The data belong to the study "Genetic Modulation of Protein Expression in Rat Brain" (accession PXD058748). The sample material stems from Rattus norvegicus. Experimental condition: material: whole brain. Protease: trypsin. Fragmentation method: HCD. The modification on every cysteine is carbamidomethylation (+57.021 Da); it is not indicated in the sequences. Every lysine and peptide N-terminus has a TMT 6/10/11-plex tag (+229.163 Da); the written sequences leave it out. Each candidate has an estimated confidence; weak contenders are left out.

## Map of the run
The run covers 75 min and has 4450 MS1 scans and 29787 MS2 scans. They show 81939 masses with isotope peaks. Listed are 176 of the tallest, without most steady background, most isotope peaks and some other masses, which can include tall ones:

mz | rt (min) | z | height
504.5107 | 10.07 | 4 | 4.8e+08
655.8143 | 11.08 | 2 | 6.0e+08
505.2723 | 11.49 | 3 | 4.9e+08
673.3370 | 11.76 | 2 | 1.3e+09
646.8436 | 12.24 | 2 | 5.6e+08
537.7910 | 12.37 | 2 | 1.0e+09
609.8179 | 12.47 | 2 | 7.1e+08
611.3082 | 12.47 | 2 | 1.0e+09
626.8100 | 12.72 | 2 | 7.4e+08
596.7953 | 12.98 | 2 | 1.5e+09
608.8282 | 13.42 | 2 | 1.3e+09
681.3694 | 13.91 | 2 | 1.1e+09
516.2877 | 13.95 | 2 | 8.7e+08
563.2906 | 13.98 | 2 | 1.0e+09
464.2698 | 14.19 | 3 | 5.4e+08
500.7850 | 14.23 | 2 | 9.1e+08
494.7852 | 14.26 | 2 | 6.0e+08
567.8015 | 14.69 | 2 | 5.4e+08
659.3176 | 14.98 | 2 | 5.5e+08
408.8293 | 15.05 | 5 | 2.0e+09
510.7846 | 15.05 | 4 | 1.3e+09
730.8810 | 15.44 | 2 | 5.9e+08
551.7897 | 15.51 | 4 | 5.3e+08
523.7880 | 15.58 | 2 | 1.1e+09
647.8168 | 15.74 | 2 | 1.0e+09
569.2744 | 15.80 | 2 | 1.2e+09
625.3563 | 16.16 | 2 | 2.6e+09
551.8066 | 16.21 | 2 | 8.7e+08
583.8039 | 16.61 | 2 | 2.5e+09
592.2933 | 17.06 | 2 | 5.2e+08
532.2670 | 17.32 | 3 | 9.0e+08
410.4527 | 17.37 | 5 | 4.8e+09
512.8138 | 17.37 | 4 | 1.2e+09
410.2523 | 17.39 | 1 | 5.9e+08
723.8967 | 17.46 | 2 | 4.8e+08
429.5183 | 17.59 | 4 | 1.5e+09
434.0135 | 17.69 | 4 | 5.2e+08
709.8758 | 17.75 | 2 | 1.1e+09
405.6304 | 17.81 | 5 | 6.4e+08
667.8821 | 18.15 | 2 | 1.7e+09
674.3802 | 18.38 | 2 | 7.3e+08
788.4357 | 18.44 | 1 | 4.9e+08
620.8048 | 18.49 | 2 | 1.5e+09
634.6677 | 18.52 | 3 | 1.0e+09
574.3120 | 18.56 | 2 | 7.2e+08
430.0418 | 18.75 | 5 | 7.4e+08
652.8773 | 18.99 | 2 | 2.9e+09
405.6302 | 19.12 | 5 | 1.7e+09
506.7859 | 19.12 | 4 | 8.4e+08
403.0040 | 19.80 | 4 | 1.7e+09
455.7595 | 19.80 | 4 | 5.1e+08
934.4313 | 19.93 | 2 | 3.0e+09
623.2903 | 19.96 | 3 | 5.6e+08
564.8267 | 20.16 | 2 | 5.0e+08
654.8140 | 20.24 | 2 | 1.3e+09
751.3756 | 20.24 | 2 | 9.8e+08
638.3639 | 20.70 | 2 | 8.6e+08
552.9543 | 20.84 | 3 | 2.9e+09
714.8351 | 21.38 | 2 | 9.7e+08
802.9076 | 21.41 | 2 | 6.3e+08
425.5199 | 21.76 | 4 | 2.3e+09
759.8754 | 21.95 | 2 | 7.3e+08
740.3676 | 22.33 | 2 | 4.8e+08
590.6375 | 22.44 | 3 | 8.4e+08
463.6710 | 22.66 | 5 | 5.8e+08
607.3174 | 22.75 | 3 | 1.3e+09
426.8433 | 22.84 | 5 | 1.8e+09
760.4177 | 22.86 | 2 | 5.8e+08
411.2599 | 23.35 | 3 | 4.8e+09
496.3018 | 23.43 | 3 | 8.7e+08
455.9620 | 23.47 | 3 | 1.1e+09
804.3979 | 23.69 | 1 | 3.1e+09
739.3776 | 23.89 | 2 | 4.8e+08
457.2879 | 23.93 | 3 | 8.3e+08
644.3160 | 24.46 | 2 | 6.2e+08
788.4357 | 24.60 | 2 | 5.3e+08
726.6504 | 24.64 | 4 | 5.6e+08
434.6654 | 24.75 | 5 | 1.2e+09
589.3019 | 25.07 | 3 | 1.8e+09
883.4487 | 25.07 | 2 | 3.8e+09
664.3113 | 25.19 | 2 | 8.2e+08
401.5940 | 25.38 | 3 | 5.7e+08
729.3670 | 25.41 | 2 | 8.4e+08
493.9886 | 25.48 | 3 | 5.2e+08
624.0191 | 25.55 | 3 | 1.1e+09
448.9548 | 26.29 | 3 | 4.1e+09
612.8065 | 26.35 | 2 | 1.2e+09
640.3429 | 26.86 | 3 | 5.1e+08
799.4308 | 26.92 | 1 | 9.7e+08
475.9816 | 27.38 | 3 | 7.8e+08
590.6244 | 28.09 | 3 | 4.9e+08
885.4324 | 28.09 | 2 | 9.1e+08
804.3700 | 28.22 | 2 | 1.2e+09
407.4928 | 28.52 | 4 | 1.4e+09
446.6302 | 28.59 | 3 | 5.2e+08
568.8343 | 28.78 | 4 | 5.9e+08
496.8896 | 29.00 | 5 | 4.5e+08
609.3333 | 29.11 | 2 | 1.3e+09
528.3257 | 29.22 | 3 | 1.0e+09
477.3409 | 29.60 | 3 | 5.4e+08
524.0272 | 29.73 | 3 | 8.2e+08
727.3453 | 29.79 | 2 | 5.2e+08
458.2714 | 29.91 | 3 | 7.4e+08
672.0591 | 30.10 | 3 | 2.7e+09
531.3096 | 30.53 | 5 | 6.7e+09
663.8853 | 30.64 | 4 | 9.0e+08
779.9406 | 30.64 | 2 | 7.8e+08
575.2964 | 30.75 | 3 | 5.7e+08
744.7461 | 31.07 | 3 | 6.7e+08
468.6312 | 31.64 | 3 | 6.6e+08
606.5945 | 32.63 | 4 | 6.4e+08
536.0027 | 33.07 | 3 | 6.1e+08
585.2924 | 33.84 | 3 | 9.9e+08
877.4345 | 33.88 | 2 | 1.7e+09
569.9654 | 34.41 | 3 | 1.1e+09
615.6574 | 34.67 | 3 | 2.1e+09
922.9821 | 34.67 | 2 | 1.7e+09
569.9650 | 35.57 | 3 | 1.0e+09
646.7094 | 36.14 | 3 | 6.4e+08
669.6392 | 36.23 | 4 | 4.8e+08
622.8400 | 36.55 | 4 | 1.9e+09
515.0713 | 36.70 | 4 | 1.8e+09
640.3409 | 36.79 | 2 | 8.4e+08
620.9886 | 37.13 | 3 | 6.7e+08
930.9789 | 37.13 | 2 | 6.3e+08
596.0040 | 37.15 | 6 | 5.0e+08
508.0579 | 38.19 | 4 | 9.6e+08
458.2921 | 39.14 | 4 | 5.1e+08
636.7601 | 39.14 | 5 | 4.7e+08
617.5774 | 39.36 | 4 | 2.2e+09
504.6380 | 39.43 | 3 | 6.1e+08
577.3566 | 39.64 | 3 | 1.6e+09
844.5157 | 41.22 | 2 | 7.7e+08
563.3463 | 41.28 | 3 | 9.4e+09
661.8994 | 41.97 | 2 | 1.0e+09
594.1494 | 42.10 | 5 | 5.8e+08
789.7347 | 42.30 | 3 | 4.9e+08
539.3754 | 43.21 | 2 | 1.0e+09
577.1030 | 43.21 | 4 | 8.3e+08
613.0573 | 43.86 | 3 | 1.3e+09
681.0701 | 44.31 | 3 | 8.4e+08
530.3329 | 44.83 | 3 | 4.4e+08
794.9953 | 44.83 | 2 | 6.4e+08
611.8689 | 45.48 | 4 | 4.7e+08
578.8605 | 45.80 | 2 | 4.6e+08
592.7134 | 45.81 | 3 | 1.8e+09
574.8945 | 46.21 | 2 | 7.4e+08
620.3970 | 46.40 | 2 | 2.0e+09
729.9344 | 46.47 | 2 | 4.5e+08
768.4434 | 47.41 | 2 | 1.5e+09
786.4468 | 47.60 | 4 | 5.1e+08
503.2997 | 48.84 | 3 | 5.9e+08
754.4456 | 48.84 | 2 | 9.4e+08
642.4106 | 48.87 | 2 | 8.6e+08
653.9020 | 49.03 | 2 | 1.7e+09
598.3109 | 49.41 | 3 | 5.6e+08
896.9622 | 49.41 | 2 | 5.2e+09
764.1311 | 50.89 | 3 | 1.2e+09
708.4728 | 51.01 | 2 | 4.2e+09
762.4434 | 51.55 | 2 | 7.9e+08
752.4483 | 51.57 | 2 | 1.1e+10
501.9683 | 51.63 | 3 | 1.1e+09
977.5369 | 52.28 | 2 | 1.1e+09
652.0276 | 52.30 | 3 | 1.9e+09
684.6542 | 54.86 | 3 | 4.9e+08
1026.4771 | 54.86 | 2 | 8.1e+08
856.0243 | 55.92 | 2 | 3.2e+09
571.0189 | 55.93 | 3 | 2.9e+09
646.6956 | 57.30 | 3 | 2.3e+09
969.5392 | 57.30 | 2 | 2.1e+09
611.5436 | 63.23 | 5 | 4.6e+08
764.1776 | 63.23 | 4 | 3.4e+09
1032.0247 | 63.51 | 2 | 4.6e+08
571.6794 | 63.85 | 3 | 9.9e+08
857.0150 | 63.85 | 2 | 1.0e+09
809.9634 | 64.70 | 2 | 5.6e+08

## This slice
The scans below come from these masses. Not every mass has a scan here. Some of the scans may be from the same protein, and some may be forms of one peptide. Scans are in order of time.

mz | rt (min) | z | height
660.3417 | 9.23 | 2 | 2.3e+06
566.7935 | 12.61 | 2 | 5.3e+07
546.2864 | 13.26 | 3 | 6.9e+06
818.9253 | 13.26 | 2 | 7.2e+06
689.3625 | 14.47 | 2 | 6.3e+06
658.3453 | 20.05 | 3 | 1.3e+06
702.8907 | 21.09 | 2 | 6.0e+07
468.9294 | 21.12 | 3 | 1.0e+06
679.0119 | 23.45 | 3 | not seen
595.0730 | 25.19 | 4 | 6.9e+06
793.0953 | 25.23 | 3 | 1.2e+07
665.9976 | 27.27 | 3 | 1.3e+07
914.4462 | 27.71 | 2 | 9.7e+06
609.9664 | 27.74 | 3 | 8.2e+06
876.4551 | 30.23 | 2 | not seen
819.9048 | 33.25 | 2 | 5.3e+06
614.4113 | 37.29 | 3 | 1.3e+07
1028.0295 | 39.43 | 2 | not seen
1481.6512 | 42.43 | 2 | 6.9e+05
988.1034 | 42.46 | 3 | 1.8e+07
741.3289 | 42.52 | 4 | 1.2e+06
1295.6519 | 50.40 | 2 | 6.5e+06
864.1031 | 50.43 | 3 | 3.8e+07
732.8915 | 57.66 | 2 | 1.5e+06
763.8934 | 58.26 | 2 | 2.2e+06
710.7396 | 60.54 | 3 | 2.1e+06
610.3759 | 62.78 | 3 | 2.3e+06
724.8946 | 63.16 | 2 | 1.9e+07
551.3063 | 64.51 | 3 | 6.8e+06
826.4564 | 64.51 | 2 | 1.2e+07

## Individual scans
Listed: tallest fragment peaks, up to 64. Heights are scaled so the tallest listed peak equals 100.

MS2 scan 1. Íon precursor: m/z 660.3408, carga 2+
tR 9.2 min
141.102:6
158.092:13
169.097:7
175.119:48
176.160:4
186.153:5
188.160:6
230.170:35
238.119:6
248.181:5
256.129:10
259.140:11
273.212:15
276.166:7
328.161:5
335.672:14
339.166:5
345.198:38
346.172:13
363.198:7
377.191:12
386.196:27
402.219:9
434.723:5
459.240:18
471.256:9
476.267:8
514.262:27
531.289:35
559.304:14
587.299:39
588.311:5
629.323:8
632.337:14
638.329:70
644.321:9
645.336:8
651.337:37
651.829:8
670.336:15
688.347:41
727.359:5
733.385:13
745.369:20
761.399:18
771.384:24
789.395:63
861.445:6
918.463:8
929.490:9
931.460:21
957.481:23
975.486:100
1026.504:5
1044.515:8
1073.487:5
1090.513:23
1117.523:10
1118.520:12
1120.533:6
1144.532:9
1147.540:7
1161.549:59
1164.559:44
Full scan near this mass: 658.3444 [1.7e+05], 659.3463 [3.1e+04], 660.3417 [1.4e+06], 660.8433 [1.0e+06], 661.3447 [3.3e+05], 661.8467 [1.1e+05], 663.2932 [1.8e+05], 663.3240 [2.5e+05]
Call: DGGQTTPASTR (99%)
Peak assignments: internal-PA-CO at 141.102; y1-NH3 at 158.092; internal-PA at 169.097; y1 at 175.119; intact tag at 230.170; internal-PAS-H2O at 238.119; internal-PAS at 256.129; y2-NH3 at 259.140; y2 at 276.166; b1 at 345.198; y3-NH3 at 346.172; y3 at 363.198; b2 at 402.219; b3 at 459.240; y5-NH3 at 514.262; y5 at 531.289; a4 at 559.304; b4 at 587.299; y6 at 632.337; precursor-H2O 2+ at 651.337; precursor-NH3 2+ at 651.829; b5-H2O at 670.336; b5 at 688.347; y7 at 733.385; a6 at 761.399; b6-H2O at 771.384; b6 at 789.395; y8 at 861.445; y9 at 918.463; a8 at 929.490; b8 at 957.481; y10 at 975.486; b9-H2O at 1026.504; b9 at 1044.515

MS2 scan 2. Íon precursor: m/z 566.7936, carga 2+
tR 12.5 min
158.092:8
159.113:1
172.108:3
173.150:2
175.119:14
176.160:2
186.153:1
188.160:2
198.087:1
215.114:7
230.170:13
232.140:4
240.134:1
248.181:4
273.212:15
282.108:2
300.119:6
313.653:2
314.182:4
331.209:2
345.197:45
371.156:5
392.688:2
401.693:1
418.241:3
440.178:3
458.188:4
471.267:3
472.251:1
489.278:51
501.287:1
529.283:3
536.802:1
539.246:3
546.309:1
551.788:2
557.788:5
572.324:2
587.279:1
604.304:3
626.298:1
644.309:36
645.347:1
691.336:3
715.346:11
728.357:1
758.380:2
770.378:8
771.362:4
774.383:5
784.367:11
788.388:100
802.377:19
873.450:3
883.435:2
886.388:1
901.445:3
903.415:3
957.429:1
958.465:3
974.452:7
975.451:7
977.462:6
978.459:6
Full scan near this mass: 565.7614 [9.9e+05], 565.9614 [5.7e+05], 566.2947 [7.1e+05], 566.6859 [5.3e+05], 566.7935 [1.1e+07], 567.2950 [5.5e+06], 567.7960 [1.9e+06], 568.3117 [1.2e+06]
Call: DPSDASVGR (99%)
Peak assignments: y1-NH3 at 158.092; y1 at 175.119; y2-NH3 at 215.114; intact tag at 230.170; y2 at 232.140; internal-PSD-H2O at 282.108; internal-PSD at 300.119; y3-NH3 at 314.182; y3 at 331.209; b1 at 345.197; internal-PSDA at 371.156; y4 at 418.241; internal-PSDAS at 458.188; y5-H2O at 471.267; y5-NH3 at 472.251; y5 at 489.278; a3 at 501.287; b3 at 529.283; precursor-H2O 2+ at 557.788; y6-NH3 at 587.279; y6 at 604.304; b4-H2O at 626.298; b4 at 644.309; y7 at 691.336; b5 at 715.346; y8-H2O at 770.378; y8-NH3 at 771.362; a6 at 774.383; b6-H2O at 784.367; y8 at 788.388; b6 at 802.377; a7 at 873.450; b7-H2O at 883.435; b7 at 901.445; b8 at 958.465

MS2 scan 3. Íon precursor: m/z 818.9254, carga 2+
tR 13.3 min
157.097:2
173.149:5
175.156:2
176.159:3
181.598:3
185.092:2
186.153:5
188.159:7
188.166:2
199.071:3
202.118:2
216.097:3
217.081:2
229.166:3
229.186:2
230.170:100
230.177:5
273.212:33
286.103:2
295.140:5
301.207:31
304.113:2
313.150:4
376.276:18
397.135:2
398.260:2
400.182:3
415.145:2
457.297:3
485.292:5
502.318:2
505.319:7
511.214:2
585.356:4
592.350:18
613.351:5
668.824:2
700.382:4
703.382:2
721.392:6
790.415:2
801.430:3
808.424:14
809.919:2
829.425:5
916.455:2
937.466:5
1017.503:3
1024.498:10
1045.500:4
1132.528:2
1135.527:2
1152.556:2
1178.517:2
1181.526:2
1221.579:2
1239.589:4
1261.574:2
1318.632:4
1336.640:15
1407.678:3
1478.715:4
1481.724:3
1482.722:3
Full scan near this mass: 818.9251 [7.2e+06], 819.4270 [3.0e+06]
Call: APSQSESESEK (99%)
Peak assignments: internal-PS-CO at 157.097; internal-PS at 185.092; internal-SE-H2O at 199.071; internal-SQ at 216.097; internal-SE at 217.081; intact tag at 230.170; a1 at 273.212; internal-SES-H2O at 286.103; internal-PSQ-H2O at 295.140; b1 at 301.207; internal-SES at 304.113; internal-PSQ at 313.150; y1 at 376.276; b2 at 398.260; internal-PSQS at 400.182; a3 at 457.297; b3 at 485.292; y2 at 505.319; a4 at 585.356; y3 at 592.350; b4 at 613.351; y10 2+ at 668.824; b5 at 700.382; y4-H2O at 703.382; y4 at 721.392; y5-H2O at 790.415; a6 at 801.430; y5 at 808.424; precursor-H2O 2+ at 809.919; b6 at 829.425; b7 at 916.455; y6 at 937.466; a8 at 1017.503; y7 at 1024.498; b8 at 1045.500; b9 at 1132.528; y8-NH3 at 1135.527; y8 at 1152.556; y9-H2O at 1221.579; y9 at 1239.589; b10 at 1261.574; y10-H2O at 1318.632; y10 at 1336.640

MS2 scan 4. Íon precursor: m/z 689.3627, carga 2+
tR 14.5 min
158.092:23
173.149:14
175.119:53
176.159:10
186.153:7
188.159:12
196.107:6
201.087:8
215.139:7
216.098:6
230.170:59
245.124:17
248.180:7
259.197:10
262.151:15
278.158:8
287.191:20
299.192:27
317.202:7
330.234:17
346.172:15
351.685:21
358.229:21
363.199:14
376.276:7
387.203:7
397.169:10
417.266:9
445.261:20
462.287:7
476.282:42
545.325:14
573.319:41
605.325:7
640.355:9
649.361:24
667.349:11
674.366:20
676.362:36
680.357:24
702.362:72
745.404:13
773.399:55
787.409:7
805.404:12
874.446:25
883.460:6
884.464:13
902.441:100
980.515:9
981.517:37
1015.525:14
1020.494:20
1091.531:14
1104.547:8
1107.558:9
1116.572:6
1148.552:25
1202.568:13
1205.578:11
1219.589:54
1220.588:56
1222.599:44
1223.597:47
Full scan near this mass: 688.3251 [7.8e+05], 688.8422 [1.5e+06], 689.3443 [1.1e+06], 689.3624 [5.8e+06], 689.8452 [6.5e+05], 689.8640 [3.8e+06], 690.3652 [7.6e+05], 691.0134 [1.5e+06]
Call: GASQEAEITSR (99%)
Peak assignments: y1-NH3 at 158.092; y1 at 175.119; internal-EA at 201.087; internal-IT at 215.139; internal-SQ at 216.098; intact tag at 230.170; y2-NH3 at 245.124; a1 at 259.197; y2 at 262.151; b1 at 287.191; a2 at 330.234; y3-NH3 at 346.172; b2 at 358.229; y3 at 363.199; a3 at 417.266; b3 at 445.261; y4 at 476.282; a4 at 545.325; b4 at 573.319; y5 at 605.325; a5 at 674.366; y6 at 676.362; precursor-H2O 2+ at 680.357; b5 at 702.362; a6 at 745.404; b6 at 773.399; y7 at 805.404; a7 at 874.446; b7 at 902.441; b8 at 1015.525; y9 at 1020.494; y10 at 1091.531; b9 at 1116.572

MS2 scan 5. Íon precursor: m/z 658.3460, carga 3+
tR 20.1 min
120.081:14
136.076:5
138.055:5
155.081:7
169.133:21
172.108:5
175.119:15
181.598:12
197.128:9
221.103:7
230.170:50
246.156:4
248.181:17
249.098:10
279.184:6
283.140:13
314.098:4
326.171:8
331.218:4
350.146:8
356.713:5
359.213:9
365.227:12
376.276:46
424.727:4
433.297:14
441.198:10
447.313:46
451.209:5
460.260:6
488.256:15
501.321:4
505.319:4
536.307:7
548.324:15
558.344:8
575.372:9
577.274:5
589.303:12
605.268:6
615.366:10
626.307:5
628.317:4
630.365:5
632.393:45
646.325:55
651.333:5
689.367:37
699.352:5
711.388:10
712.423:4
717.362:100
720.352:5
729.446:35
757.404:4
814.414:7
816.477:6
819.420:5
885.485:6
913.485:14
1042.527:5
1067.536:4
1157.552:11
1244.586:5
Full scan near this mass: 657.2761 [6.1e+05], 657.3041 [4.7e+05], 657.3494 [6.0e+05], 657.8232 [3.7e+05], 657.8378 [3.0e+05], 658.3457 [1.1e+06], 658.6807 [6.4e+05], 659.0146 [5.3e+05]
Call: EETGAPVEDSPGQAK (99%)
Peak assignments: internal-PG at 155.081; internal-PV-CO at 169.133; internal-PV at 197.128; intact tag at 230.170; internal-PGQ at 283.140; internal-PVE at 326.171; a1 at 331.218; y5-NH3 2+ at 356.713; b1 at 359.213; y5 2+ at 365.227; y1 at 376.276; internal-PVED at 441.198; y2 at 447.313; a2 at 460.260; b2 at 488.256; y3-NH3 at 558.344; y3 at 575.372; b3 at 589.303; y4-NH3 at 615.366; b4-H2O at 628.317; y4 at 632.393; b4 at 646.325; a5 at 689.367; b5-H2O at 699.352; y5-NH3 at 712.423; b5 at 717.362; y5 at 729.446; b6 at 814.414; y6 at 816.477; a7 at 885.485; b7 at 913.485; b8 at 1042.527; b9 at 1157.552; b10 at 1244.586

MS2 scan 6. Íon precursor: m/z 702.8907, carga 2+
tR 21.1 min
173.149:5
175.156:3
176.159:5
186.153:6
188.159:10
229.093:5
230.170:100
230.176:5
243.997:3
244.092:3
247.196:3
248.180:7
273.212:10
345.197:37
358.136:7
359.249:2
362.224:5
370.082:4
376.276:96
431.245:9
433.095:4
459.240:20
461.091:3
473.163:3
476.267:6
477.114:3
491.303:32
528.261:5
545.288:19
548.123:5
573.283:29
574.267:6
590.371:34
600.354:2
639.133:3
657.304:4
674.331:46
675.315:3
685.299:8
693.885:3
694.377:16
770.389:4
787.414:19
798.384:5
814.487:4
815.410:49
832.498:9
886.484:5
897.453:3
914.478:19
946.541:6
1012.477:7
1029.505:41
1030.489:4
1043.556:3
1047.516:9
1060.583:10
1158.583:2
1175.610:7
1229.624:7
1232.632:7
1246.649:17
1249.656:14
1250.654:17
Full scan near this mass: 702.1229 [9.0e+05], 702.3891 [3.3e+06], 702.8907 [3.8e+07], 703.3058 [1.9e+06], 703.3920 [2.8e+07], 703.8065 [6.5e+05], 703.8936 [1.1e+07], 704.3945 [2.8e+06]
Call: DNNEIVDK (99%)
Peak assignments: internal-NN at 229.093; intact tag at 230.170; internal-NE at 244.092; b1 at 345.197; internal-NNE at 358.136; y1-NH3 at 359.249; y1 at 376.276; a2 at 431.245; b2 at 459.240; y2 at 491.303; a3 at 545.288; b3 at 573.283; y3 at 590.371; b4-NH3 at 685.299; precursor-H2O 2+ at 693.885; precursor-NH3 2+ at 694.377; a5 at 787.414; b5-NH3 at 798.384; y5-H2O at 814.487; b5 at 815.410; y5 at 832.498; a6 at 886.484; b6-NH3 at 897.453; b6 at 914.478; y6 at 946.541; b7-NH3 at 1012.477; b7 at 1029.505; y7-NH3 at 1043.556; y7 at 1060.583

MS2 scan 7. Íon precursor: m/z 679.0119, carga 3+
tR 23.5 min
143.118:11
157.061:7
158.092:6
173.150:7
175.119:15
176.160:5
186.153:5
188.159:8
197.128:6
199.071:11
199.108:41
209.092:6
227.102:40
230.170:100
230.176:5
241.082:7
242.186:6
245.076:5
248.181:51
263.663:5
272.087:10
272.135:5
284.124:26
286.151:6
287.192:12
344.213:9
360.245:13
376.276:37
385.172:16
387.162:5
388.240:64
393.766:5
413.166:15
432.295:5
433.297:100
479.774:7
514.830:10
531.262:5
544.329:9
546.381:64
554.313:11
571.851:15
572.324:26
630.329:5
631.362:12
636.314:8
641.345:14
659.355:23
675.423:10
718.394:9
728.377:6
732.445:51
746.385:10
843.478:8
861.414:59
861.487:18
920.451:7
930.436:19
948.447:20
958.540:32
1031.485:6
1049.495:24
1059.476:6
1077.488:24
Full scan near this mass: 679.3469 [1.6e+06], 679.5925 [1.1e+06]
Call: GTPSSSDSEPEGELGK (99%)
Peak assignments: internal-TP at 199.108; internal-EP-H2O at 209.092; internal-EP at 227.102; intact tag at 230.170; internal-PEG at 284.124; b1 at 287.192; a2 at 360.245; y1 at 376.276; b2 at 388.240; internal-EPEG at 413.166; y2 at 433.297; y7 2+ at 479.774; a4 at 544.329; y3 at 546.381; b4-H2O at 554.313; b4 at 572.324; a5 at 631.362; y10-H2O 2+ at 636.314; b5-H2O at 641.345; b5 at 659.355; y4 at 675.423; a6 at 718.394; b6-H2O at 728.377; y5 at 732.445; b6 at 746.385; y6-H2O at 843.478; b7 at 861.414; y6 at 861.487; a8 at 920.451; b8-H2O at 930.436; b8 at 948.447; y7 at 958.540; a9 at 1049.495; b9-H2O at 1059.476; b9 at 1077.488

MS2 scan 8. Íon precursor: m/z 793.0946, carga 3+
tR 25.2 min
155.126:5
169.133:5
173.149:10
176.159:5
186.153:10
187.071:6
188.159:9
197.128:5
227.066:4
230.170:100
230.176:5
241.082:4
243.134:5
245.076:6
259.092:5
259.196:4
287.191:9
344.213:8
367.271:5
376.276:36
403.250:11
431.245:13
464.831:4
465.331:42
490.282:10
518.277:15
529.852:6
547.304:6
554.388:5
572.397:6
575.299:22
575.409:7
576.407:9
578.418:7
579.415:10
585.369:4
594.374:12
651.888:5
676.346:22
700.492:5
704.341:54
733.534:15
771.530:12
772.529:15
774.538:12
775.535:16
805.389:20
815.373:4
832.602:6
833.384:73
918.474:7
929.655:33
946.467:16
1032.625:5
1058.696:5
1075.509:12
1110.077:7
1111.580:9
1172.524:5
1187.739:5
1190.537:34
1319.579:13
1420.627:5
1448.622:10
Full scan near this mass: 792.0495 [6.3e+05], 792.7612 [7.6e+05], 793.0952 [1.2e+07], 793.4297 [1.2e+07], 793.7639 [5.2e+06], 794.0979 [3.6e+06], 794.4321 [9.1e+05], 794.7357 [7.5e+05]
Call: GGSSGEELEDEEPVKK (99%)
Peak assignments: internal-PV-CO at 169.133; internal-GE at 187.071; internal-PV at 197.128; internal-ED-H2O at 227.066; intact tag at 230.170; internal-EE-H2O at 241.082; internal-EL at 243.134; internal-ED at 245.076; internal-EE at 259.092; a1 at 259.196; b1 at 287.191; b2 at 344.213; y2 2+ at 367.271; y1 at 376.276; a3 at 403.250; b3 at 431.245; y4 2+ at 465.331; a4 at 490.282; b4 at 518.277; y5 2+ at 529.852; a5 at 547.304; internal-PVK at 554.388; b5 at 575.299; y6-H2O 2+ at 585.369; y6 2+ at 594.374; y7 2+ at 651.888; a6 at 676.346; b6 at 704.341; y2 at 733.534; a7 at 805.389; b7-H2O at 815.373; y3 at 832.602; b7 at 833.384; a8 at 918.474; y4 at 929.655; b8 at 946.467; y5 at 1058.696; b9 at 1075.509; b10-H2O at 1172.524; y6 at 1187.739; b10 at 1190.537; b11 at 1319.579; a12 at 1420.627; b12 at 1448.622

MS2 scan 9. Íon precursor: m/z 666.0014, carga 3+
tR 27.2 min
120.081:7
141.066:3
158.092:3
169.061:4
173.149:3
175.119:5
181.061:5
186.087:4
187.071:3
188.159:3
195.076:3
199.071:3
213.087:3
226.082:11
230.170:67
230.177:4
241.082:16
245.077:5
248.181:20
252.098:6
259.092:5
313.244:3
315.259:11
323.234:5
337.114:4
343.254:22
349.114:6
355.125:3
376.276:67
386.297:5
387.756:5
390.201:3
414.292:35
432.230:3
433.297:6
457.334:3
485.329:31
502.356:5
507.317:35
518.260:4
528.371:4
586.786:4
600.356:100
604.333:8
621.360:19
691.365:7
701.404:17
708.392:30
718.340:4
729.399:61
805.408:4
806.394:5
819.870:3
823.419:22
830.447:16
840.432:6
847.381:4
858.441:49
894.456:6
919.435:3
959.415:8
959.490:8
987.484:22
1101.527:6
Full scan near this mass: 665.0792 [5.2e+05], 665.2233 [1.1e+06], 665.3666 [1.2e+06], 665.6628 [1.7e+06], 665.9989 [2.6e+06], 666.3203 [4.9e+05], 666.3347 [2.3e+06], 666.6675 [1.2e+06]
Call: LAADEEENADSNMK isolated at M+1 (90%)
Peak assignments: internal-NA-CO at 158.092; internal-NA at 186.087; internal-AD at 187.071; intact tag at 230.170; internal-EE-H2O at 241.082; internal-DE at 245.077; internal-EE at 259.092; a1 at 315.259; b1 at 343.254; y1 at 376.276; a2 at 386.297; b2 at 414.292; a3 at 457.334; b3 at 485.329; y2 at 507.317; b4 at 600.356; y3-NH3 at 604.333; y3 at 621.360; y4-NH3 at 691.365; a5 at 701.404; y4 at 708.392; b5 at 729.399; y5-H2O at 805.408; y5-NH3 at 806.394; y5 at 823.419; a6 at 830.447; b6-H2O at 840.432; b6 at 858.441; y6 at 894.456; a7 at 959.490; b7 at 987.484; b8 at 1101.527

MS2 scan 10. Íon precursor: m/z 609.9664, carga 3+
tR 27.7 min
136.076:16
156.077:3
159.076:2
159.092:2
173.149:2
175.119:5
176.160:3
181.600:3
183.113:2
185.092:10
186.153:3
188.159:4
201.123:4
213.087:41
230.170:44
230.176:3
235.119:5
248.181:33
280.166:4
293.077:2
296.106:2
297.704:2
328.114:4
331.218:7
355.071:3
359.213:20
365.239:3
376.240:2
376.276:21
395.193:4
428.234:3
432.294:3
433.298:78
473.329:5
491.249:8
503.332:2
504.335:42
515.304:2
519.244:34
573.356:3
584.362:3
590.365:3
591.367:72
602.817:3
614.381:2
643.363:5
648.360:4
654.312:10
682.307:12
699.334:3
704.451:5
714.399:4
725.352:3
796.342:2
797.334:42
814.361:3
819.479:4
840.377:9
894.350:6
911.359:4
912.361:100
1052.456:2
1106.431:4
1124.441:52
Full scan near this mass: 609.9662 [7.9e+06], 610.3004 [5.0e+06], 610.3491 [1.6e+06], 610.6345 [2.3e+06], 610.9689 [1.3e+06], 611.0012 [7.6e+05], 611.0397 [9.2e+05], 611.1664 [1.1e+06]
Call: ECYDDPDISAGK (99%)
Peak assignments: imm Y at 136.076; internal-SA at 159.076; internal-IS-H2O at 183.113; internal-DP-CO at 185.092; internal-IS at 201.123; internal-DP at 213.087; intact tag at 230.170; internal-DDP at 328.114; a1 at 331.218; b1 at 359.213; y1 at 376.276; y2 at 433.298; a2 at 491.249; y3 at 504.335; b2 at 519.244; y4-H2O at 573.356; y4 at 591.367; a3 at 654.312; b3 at 682.307; y5 at 704.451; b4 at 797.334; y6 at 819.479; b5-H2O at 894.350; b5 at 912.361; b7-H2O at 1106.431; b7 at 1124.441

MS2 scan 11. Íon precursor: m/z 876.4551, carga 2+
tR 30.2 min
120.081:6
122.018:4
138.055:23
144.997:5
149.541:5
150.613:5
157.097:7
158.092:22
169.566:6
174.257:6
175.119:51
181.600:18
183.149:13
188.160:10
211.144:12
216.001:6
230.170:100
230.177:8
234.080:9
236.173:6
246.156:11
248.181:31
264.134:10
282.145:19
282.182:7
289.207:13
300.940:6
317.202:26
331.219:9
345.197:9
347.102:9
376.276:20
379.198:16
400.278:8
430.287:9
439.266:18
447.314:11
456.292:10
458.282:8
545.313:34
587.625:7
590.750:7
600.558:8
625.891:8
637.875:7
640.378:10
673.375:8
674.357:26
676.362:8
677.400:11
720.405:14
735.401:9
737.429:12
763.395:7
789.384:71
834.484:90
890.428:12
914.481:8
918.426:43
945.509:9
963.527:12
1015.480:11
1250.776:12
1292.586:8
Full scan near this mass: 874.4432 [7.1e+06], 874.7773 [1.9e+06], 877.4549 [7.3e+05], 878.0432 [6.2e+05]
Call: SLDEDEPPPSPLAR (99%)
Peak assignments: y1-NH3 at 158.092; y1 at 175.119; internal-PL-CO at 183.149; internal-PL at 211.144; intact tag at 230.170; y2 at 246.156; internal-PPS-H2O at 264.134; internal-PPS at 282.145; internal-PLA at 282.182; a1 at 289.207; b1 at 317.202; internal-PPPS at 379.198; b2 at 430.287; y4-NH3 at 439.266; y4 at 456.292; b3 at 545.313; y6 at 640.378; b4 at 674.357; y7-NH3 at 720.405; y7 at 737.429; b5 at 789.384; y8 at 834.484; a6 at 890.428; b6 at 918.426; y9-H2O at 945.509; y9 at 963.527; b7 at 1015.480

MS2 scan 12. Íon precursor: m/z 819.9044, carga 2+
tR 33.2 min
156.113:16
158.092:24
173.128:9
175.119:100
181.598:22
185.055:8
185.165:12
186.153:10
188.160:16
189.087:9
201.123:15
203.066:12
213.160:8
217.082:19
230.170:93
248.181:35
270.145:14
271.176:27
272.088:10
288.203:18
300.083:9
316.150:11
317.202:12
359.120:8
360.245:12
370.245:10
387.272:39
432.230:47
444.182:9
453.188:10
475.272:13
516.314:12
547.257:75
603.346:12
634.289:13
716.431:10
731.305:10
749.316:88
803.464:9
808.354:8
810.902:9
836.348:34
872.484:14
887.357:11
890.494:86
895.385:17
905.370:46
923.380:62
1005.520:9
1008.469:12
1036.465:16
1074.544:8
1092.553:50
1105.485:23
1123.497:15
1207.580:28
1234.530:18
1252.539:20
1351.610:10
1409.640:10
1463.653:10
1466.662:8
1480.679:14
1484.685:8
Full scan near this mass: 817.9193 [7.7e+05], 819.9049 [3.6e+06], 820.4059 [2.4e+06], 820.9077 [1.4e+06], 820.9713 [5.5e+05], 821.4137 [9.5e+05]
Call: SDDSDSSLSEVLR (99%)
Peak assignments: y1-NH3 at 158.092; internal-SL-CO at 173.128; y1 at 175.119; internal-DS-H2O at 185.055; internal-VL-CO at 185.165; internal-SE-CO at 189.087; internal-SL at 201.123; internal-DS at 203.066; internal-VL at 213.160; internal-SE at 217.082; intact tag at 230.170; y2-NH3 at 271.176; y2 at 288.203; internal-SEV at 316.150; b1 at 317.202; y3-NH3 at 370.245; y3 at 387.272; b2 at 432.230; y4 at 516.314; b3 at 547.257; y5 at 603.346; b4 at 634.289; y6 at 716.431; b5-H2O at 731.305; b5 at 749.316; y7 at 803.464; a6 at 808.354; precursor-H2O 2+ at 810.902; b6 at 836.348; y8-H2O at 872.484; y8 at 890.494; a7 at 895.385; b7-H2O at 905.370; b7 at 923.380; y9 at 1005.520; a8 at 1008.469; b8 at 1036.465; y10-H2O at 1074.544; y10 at 1092.553; b9-H2O at 1105.485; b9 at 1123.497; y11 at 1207.580; b10-H2O at 1234.530; b10 at 1252.539; b11 at 1351.610

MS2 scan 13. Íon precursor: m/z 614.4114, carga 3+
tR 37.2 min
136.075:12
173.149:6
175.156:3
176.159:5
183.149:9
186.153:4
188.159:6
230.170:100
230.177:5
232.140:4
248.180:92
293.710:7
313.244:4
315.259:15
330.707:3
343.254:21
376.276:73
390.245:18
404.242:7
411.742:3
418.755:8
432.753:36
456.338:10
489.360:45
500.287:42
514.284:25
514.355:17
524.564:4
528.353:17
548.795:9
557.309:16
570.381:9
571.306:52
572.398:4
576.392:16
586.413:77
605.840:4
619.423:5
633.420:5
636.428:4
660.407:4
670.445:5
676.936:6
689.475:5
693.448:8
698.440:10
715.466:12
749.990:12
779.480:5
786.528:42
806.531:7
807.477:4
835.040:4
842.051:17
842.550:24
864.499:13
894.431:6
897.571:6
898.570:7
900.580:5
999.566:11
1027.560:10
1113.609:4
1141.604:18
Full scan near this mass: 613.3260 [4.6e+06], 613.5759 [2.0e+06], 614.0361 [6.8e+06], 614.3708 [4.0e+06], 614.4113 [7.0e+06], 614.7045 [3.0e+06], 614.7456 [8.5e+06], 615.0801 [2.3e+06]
Call: LLNQKPLSLK (99%)
Peak assignments: intact tag at 230.170; a1 at 315.259; b1 at 343.254; y1 at 376.276; b2 at 456.338; y2 at 489.360; b5 2+ at 528.353; b3 at 570.381; y6 2+ at 572.398; y3 at 576.392; b7 2+ at 633.420; y7 2+ at 636.428; a4 at 670.445; b8 2+ at 676.936; y4 at 689.475; y8 2+ at 693.448; b4 at 698.440; y9 2+ at 749.990; y5 at 786.528

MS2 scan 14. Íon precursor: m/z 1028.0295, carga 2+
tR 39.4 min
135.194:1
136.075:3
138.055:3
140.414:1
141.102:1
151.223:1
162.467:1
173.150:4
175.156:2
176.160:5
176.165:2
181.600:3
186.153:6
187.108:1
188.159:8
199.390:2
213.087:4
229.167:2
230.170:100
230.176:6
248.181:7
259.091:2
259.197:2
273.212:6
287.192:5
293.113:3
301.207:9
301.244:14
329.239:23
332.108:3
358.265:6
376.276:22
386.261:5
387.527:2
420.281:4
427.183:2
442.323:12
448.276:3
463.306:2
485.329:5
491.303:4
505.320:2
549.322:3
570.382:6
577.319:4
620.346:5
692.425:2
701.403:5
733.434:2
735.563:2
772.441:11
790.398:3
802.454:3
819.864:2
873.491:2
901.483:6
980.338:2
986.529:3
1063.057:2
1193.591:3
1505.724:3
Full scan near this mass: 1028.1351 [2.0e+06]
Call: VLQSDEYEEIEDK (99%)
Peak assignments: imm Y at 136.075; intact tag at 230.170; a1 at 301.244; b1 at 329.239; internal-SDE at 332.108; y1-H2O at 358.265; y1 at 376.276; b2 at 442.323; y2 at 491.303; b3 at 570.382; y3 at 620.346; y4 at 733.434; b5 at 772.441; a6 at 873.491; b6 at 901.483; b8 at 1193.591

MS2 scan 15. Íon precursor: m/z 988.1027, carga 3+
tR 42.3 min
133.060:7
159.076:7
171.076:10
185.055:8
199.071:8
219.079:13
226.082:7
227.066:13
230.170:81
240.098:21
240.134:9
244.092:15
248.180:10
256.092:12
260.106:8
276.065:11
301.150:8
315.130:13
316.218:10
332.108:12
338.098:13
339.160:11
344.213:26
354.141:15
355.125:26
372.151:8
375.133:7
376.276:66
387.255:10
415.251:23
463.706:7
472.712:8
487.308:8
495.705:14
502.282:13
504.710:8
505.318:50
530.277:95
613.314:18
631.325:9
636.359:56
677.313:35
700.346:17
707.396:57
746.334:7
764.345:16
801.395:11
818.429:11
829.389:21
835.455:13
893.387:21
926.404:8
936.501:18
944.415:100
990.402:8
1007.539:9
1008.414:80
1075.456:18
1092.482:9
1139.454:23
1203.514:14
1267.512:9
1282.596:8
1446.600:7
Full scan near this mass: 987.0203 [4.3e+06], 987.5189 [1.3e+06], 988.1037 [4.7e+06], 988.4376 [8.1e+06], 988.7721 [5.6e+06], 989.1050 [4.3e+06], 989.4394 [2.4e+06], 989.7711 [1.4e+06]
Call: NADM(ox)SEDMQQDAVDCATQAMEK (99%)
Peak assignments: intact tag at 230.170; internal-QD at 244.092; internal-MQ at 260.106; internal-DC at 276.065; internal-ATQ at 301.150; internal-QDA at 315.130; a1 at 316.218; internal-SED at 332.108; b1 at 344.213; internal-QQD at 372.151; internal-DMQ at 375.133; y1 at 376.276; a2 at 387.255; b2 at 415.251; y2-H2O at 487.308; a3 at 502.282; y2 at 505.318; b3 at 530.277; b4-CH4SO at 613.314; y3 at 636.359; b4 at 677.313; b5-CH4SO at 700.346; y4 at 707.396; b5-H2O at 746.334; b5 at 764.345; y5-NH3 at 818.429; b6-CH4SO at 829.389; y5 at 835.455; b6 at 893.387; y6 at 936.501; b7-CH4SO at 944.415; b7-H2O at 990.402; y7 at 1007.539; b7 at 1008.414; b8-CH4SO at 1075.456; b8 at 1139.454; b9-CH4SO at 1203.514; b9 at 1267.512; y9 at 1282.596; b11-CH4SO at 1446.600

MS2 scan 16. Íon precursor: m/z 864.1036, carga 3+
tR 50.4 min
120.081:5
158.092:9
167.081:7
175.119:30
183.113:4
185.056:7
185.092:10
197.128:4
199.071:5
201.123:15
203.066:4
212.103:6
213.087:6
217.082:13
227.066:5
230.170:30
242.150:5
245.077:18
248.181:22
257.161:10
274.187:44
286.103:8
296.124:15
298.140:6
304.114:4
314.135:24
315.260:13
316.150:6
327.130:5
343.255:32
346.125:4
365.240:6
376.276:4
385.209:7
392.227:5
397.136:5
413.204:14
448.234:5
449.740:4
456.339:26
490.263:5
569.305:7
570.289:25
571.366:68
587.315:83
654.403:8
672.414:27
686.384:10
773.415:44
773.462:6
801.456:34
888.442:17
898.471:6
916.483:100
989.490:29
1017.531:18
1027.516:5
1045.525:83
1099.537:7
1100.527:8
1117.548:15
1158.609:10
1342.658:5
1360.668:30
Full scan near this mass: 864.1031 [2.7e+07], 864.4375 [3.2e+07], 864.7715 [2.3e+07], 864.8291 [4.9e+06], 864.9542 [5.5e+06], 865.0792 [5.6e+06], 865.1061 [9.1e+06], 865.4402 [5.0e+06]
Call: LLDTEDELSDIQTDSVPSEVR (99%)
Peak assignments: y1-NH3 at 158.092; internal-PS-H2O at 167.081; y1 at 175.119; internal-LS-H2O at 183.113; internal-SD-H2O at 185.056; internal-PS at 185.092; internal-VP at 197.128; internal-DT-H2O at 199.071; internal-LS at 201.123; internal-SD at 203.066; internal-DT at 217.082; internal-ED-H2O at 227.066; intact tag at 230.170; internal-IQ at 242.150; internal-ED at 245.077; y2-NH3 at 257.161; y2 at 274.187; internal-TDS-H2O at 286.103; internal-PSE-H2O at 296.124; internal-LSD-H2O at 298.140; internal-TDS at 304.114; internal-PSE at 314.135; a1 at 315.260; internal-LSD at 316.150; b1 at 343.255; internal-DTE at 346.125; internal-VPSE at 413.204; b2 at 456.339; y4 at 490.263; y5-H2O at 569.305; y5-NH3 at 570.289; b3 at 571.366; y5 at 587.315; b4-H2O at 654.403; b4 at 672.414; y6 at 686.384; y7 at 773.415; a5 at 773.462; b5 at 801.456; y8 at 888.442; b6-H2O at 898.471; b6 at 916.483; y9 at 989.490; a7 at 1017.531; b7-H2O at 1027.516; b7 at 1045.525; y10-H2O at 1099.537; y10-NH3 at 1100.527; y10 at 1117.548; b8 at 1158.609; b10-H2O at 1342.658; b10 at 1360.668

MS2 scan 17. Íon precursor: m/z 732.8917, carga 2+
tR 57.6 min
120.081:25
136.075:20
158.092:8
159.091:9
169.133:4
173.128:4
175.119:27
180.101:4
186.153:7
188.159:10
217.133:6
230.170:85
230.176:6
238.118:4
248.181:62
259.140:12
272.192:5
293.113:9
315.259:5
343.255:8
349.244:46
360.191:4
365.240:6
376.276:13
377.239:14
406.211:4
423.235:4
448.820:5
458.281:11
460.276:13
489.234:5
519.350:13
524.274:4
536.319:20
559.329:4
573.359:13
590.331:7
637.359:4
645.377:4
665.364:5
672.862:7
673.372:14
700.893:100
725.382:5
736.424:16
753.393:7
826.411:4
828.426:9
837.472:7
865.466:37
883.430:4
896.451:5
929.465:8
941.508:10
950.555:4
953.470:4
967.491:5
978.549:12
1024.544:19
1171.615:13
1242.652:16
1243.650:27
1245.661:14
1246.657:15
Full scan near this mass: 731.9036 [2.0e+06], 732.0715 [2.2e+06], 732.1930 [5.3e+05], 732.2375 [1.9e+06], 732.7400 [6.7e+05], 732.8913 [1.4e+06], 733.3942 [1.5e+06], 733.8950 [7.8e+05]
Call: FM(ox)IYELFTR (99%)
Peak assignments: imm F at 120.081; imm Y at 136.075; y1-NH3 at 158.092; y1 at 175.119; intact tag at 230.170; y2-NH3 at 259.140; a1 at 349.244; b1 at 377.239; y3-NH3 at 406.211; y3 at 423.235; b2-CH4SO at 460.276; b2 at 524.274; y4 at 536.319; b3-CH4SO at 573.359; b3 at 637.359; y5 at 665.364; precursor-CH4SO 2+ at 700.893; b4-CH4SO at 736.424; y6 at 828.426; b5-CH4SO at 865.466; b5 at 929.465; y7 at 941.508; b6-CH4SO at 978.549; b6-H2O at 1024.544; b7-H2O at 1171.615

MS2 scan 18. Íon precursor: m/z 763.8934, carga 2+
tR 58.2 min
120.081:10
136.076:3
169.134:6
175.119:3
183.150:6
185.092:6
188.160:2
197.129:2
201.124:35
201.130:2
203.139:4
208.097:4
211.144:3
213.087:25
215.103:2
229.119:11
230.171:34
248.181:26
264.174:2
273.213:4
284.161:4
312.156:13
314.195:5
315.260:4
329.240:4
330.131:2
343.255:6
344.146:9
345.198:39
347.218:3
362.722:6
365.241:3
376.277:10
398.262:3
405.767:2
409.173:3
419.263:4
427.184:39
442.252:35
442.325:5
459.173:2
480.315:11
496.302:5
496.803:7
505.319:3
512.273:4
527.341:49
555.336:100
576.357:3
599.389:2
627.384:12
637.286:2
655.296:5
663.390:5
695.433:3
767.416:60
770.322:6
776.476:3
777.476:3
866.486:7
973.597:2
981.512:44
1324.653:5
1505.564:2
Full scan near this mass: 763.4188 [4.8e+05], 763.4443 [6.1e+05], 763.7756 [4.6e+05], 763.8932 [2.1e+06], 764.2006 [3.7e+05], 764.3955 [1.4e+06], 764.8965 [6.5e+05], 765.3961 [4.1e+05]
Call: DPIPDVDLDDLA (99%)
Peak assignments: internal-PI-CO at 183.150; internal-PD-CO at 185.092; internal-DL-CO at 201.124; y2 at 203.139; internal-PI at 211.144; internal-PD at 213.087; internal-DV at 215.103; internal-DL at 229.119; intact tag at 230.171; internal-PDV at 312.156; internal-DVD at 330.131; internal-DLD at 344.146; b1 at 345.198; internal-PDVD at 427.184; b2 at 442.252; internal-DLDD at 459.173; a3 at 527.341; b3 at 555.336; internal-PDVDLD at 655.296; b5 at 767.416; b6 at 866.486; b7 at 981.512; b10 at 1324.653

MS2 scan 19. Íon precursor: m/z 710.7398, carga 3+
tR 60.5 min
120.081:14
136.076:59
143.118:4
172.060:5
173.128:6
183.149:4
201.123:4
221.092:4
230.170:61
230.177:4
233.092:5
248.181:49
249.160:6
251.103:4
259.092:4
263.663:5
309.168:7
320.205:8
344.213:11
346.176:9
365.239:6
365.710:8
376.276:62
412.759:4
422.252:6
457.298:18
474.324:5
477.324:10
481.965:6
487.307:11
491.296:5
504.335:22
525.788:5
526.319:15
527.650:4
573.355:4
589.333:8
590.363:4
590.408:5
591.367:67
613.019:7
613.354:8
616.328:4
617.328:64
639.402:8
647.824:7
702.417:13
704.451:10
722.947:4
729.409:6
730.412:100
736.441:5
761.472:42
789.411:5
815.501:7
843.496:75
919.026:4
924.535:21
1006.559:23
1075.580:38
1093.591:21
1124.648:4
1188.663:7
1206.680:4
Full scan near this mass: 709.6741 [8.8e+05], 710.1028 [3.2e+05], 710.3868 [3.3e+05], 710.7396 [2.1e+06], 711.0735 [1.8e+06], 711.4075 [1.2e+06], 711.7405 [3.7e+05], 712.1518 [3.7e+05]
Call: NLCLLYSLYGISQK (99%)
Peak assignments: imm Y at 136.076; internal-SL-CO at 173.128; internal-SL at 201.123; internal-YG at 221.092; intact tag at 230.170; internal-YS-H2O at 233.092; internal-YS at 251.103; b1 at 344.213; y1 at 376.276; b2 at 457.298; y2-NH3 at 487.307; y2 at 504.335; y3-H2O at 573.355; a3 at 589.333; y3 at 591.367; b3 at 617.328; a4 at 702.417; y4 at 704.451; b4 at 730.412; y5 at 761.472; a5 at 815.501; b5 at 843.496; y6 at 924.535; b6 at 1006.559; b7-H2O at 1075.580; b7 at 1093.591; y8 at 1124.648; b8-H2O at 1188.663; b8 at 1206.680

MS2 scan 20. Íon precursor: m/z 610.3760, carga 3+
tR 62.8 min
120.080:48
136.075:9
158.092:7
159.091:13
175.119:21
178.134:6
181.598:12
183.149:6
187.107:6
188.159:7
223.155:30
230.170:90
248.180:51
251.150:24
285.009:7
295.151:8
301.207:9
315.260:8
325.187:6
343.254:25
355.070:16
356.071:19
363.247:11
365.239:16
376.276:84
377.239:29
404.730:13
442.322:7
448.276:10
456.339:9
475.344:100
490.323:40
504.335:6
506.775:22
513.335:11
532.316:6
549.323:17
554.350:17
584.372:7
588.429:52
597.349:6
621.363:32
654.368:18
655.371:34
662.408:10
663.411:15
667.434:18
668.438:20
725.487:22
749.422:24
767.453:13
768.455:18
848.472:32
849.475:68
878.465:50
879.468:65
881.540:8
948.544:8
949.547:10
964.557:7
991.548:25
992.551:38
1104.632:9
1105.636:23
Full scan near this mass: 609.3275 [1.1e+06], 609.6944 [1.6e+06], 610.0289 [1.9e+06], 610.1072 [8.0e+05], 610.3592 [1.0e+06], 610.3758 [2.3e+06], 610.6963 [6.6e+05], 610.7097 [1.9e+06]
Call: FIMQELLHIVK (99%)
Peak assignments: imm F at 120.080; intact tag at 230.170; y4 2+ at 363.247; y1 at 376.276; b1 at 377.239; y2 at 475.344; b2 at 490.323; y3 at 588.429; b3 at 621.363; y4 at 725.487; b4 at 749.422; b5 at 878.465; b6 at 991.548; b7 at 1104.632

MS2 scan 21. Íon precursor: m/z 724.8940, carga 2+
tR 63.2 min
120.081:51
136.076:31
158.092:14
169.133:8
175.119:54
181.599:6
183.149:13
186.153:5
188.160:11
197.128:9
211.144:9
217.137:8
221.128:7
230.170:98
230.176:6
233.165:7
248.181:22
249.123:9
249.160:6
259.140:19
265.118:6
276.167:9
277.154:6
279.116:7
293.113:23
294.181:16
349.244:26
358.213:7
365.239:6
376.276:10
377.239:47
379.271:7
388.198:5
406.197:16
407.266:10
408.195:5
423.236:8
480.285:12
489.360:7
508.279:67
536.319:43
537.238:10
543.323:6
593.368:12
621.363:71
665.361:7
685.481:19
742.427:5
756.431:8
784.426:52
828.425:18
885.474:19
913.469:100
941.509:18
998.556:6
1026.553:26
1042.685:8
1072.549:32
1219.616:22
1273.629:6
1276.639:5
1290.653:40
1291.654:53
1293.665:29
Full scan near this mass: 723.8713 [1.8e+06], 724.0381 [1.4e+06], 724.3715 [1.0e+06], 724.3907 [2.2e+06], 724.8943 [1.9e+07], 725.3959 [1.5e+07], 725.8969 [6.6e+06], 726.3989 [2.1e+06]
Compared with scan 17, this peptide measures about 16.00 Da lighter. Shared peaks include that scan's b1, y1, y3, y4, y5, y6 and y7. Shifted by that mass: that scan's b2 to 508.279, b3 to 621.363, b5 to 913.469.
Call: FMIYELFTR (99%)
Peak assignments: imm F at 120.081; imm Y at 136.076; y1-NH3 at 158.092; y1 at 175.119; internal-FT-CO at 221.128; intact tag at 230.170; internal-FT at 249.123; internal-IY-CO at 249.160; y2-NH3 at 259.140; internal-YE-CO at 265.118; y2 at 276.167; internal-IY at 277.154; internal-YE at 293.113; a1 at 349.244; b1 at 377.239; internal-IYE at 406.197; internal-MIY at 408.195; y3 at 423.236; a2 at 480.285; b2 at 508.279; y4 at 536.319; internal-MIYE at 537.238; a3 at 593.368; b3 at 621.363; y5 at 665.361; a4 at 756.431; b4 at 784.426; y6 at 828.425; a5 at 885.474; b5 at 913.469; y7 at 941.509; a6 at 998.556; b6 at 1026.553; y8 at 1072.549

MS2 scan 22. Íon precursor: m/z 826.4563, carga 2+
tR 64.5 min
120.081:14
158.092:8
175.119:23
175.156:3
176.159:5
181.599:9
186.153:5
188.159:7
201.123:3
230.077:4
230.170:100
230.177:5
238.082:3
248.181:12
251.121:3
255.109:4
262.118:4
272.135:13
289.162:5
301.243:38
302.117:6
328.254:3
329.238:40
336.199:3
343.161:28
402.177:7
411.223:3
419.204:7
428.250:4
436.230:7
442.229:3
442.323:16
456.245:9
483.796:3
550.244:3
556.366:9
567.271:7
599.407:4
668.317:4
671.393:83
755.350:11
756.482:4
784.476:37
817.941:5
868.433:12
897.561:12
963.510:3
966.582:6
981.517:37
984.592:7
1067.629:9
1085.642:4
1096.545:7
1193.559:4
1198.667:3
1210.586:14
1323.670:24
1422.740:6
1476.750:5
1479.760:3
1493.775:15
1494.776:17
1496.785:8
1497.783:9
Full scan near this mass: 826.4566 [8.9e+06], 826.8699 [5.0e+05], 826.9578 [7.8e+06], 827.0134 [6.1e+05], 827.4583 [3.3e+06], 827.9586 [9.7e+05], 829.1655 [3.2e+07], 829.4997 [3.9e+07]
Call: VLNDIISTMFNR (99%)
Peak assignments: imm F at 120.081; y1-NH3 at 158.092; y1 at 175.119; internal-IS at 201.123; internal-ND at 230.077; intact tag at 230.170; internal-FN at 262.118; y2-NH3 at 272.135; y2 at 289.162; a1 at 301.243; b1 at 329.238; internal-LND at 343.161; y3-NH3 at 419.204; y3 at 436.230; b2 at 442.323; internal-LNDI at 456.245; y4-NH3 at 550.244; b3 at 556.366; y4 at 567.271; y5 at 668.317; b4 at 671.393; y6 at 755.350; a5 at 756.482; b5 at 784.476; precursor-NH3 2+ at 817.941; y7 at 868.433; b6 at 897.561; y8-H2O at 963.510; b7-H2O at 966.582; y8 at 981.517; b7 at 984.592; b8-H2O at 1067.629; b8 at 1085.642; y9 at 1096.545; y10-NH3 at 1193.559; b9-H2O at 1198.667; y10 at 1210.586; y11 at 1323.670

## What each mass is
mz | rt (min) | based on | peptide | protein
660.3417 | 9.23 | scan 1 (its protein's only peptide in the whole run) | DGGQTTPASTR | Gsn (rests on one peptide)
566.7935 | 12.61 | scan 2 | DPSDASVGR | Chgb
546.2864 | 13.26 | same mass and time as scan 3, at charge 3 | APSQSESESEK | Mpdz
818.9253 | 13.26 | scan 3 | APSQSESESEK | Mpdz
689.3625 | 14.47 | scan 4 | GASQEAEITSR | Mpdz
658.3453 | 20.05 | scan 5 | EETGAPVEDSPGQAK | Chgb
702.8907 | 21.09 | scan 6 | DNNEIVDK | Abr
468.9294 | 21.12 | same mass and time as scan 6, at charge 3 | DNNEIVDK | Abr
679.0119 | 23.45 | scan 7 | GTPSSSDSEPEGELGK | Hdgfl2
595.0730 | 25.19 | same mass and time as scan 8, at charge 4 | GGSSGEELEDEEPVKK | Hdgfl2
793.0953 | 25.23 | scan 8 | GGSSGEELEDEEPVKK | Hdgfl2
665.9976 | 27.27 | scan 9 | LAADEEENADSNMK isolated at M+1 | Tfrc
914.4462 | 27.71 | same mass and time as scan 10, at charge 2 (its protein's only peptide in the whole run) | ECYDDPDISAGK | Cyld (rests on one peptide)
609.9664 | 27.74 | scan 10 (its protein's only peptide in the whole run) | ECYDDPDISAGK | Cyld (rests on one peptide)
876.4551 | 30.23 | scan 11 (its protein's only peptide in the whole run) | SLDEDEPPPSPLAR | Samd14 (rests on one peptide)
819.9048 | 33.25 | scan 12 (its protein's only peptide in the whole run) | SDDSDSSLSEVLR | Kif21b (rests on one peptide)
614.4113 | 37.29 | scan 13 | LLNQKPLSLK | Lrsam1
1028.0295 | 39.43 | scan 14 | VLQSDEYEEIEDK | Ipo8
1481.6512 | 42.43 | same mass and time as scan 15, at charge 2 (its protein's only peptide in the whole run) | NADM(ox)SEDMQQDAVDCATQAMEK | Dynll2 (rests on one peptide)
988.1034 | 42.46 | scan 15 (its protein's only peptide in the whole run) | NADM(ox)SEDMQQDAVDCATQAMEK | Dynll2 (rests on one peptide)
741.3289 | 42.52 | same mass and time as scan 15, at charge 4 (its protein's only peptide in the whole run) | NADM(ox)SEDMQQDAVDCATQAMEK | Dynll2 (rests on one peptide)
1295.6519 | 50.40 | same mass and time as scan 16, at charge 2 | LLDTEDELSDIQTDSVPSEVR | Pde1a
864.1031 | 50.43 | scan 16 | LLDTEDELSDIQTDSVPSEVR | Pde1a
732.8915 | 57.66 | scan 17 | FM(ox)IYELFTR | Pde1a
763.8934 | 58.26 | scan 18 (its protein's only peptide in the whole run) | DPIPDVDLDDLA | Lpin2 (rests on one peptide)
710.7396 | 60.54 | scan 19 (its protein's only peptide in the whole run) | NLCLLYSLYGISQK | Acox1 (rests on one peptide)
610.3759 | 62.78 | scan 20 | FIMQELLHIVK | Ipo8
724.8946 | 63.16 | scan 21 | FMIYELFTR | Pde1a
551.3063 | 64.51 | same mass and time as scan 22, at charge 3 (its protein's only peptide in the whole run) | VLNDIISTMFNR | Oscp1 (rests on one peptide)
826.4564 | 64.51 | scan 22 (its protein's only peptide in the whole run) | VLNDIISTMFNR | Oscp1 (rests on one peptide)

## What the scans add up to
- Scans 2 and 5: 2 peptides of Secretogranin-1 (Chgb, O35314). These scans cover residues 88-96 and 102-116 of its 675 residues.
- Scans 3 and 4: 2 peptides of Multiple PDZ domain protein (Mpdz, O55164). These scans cover residues 463-473 and 1268-1278 of its 2054 residues.
- Scans 7 and 8: 2 peptides of Hepatoma-derived growth factor-related protein 2 (Hdgfl2, Q925G1). These scans cover residues 364-379 and 388-403 of its 669 residues.
- Scans 14 and 20: 2 peptides of Importin 8 (Ipo8, A0A0G2K6J6). These scans cover residues 542-552 and 592-604 of its 1009 residues.
- Scans 16, 17 and 21: 2 peptides of Phosphodiesterase (Pde1a, A0A8I5Y792). These scans cover residues 97-117 and 201-209 of its 565 residues.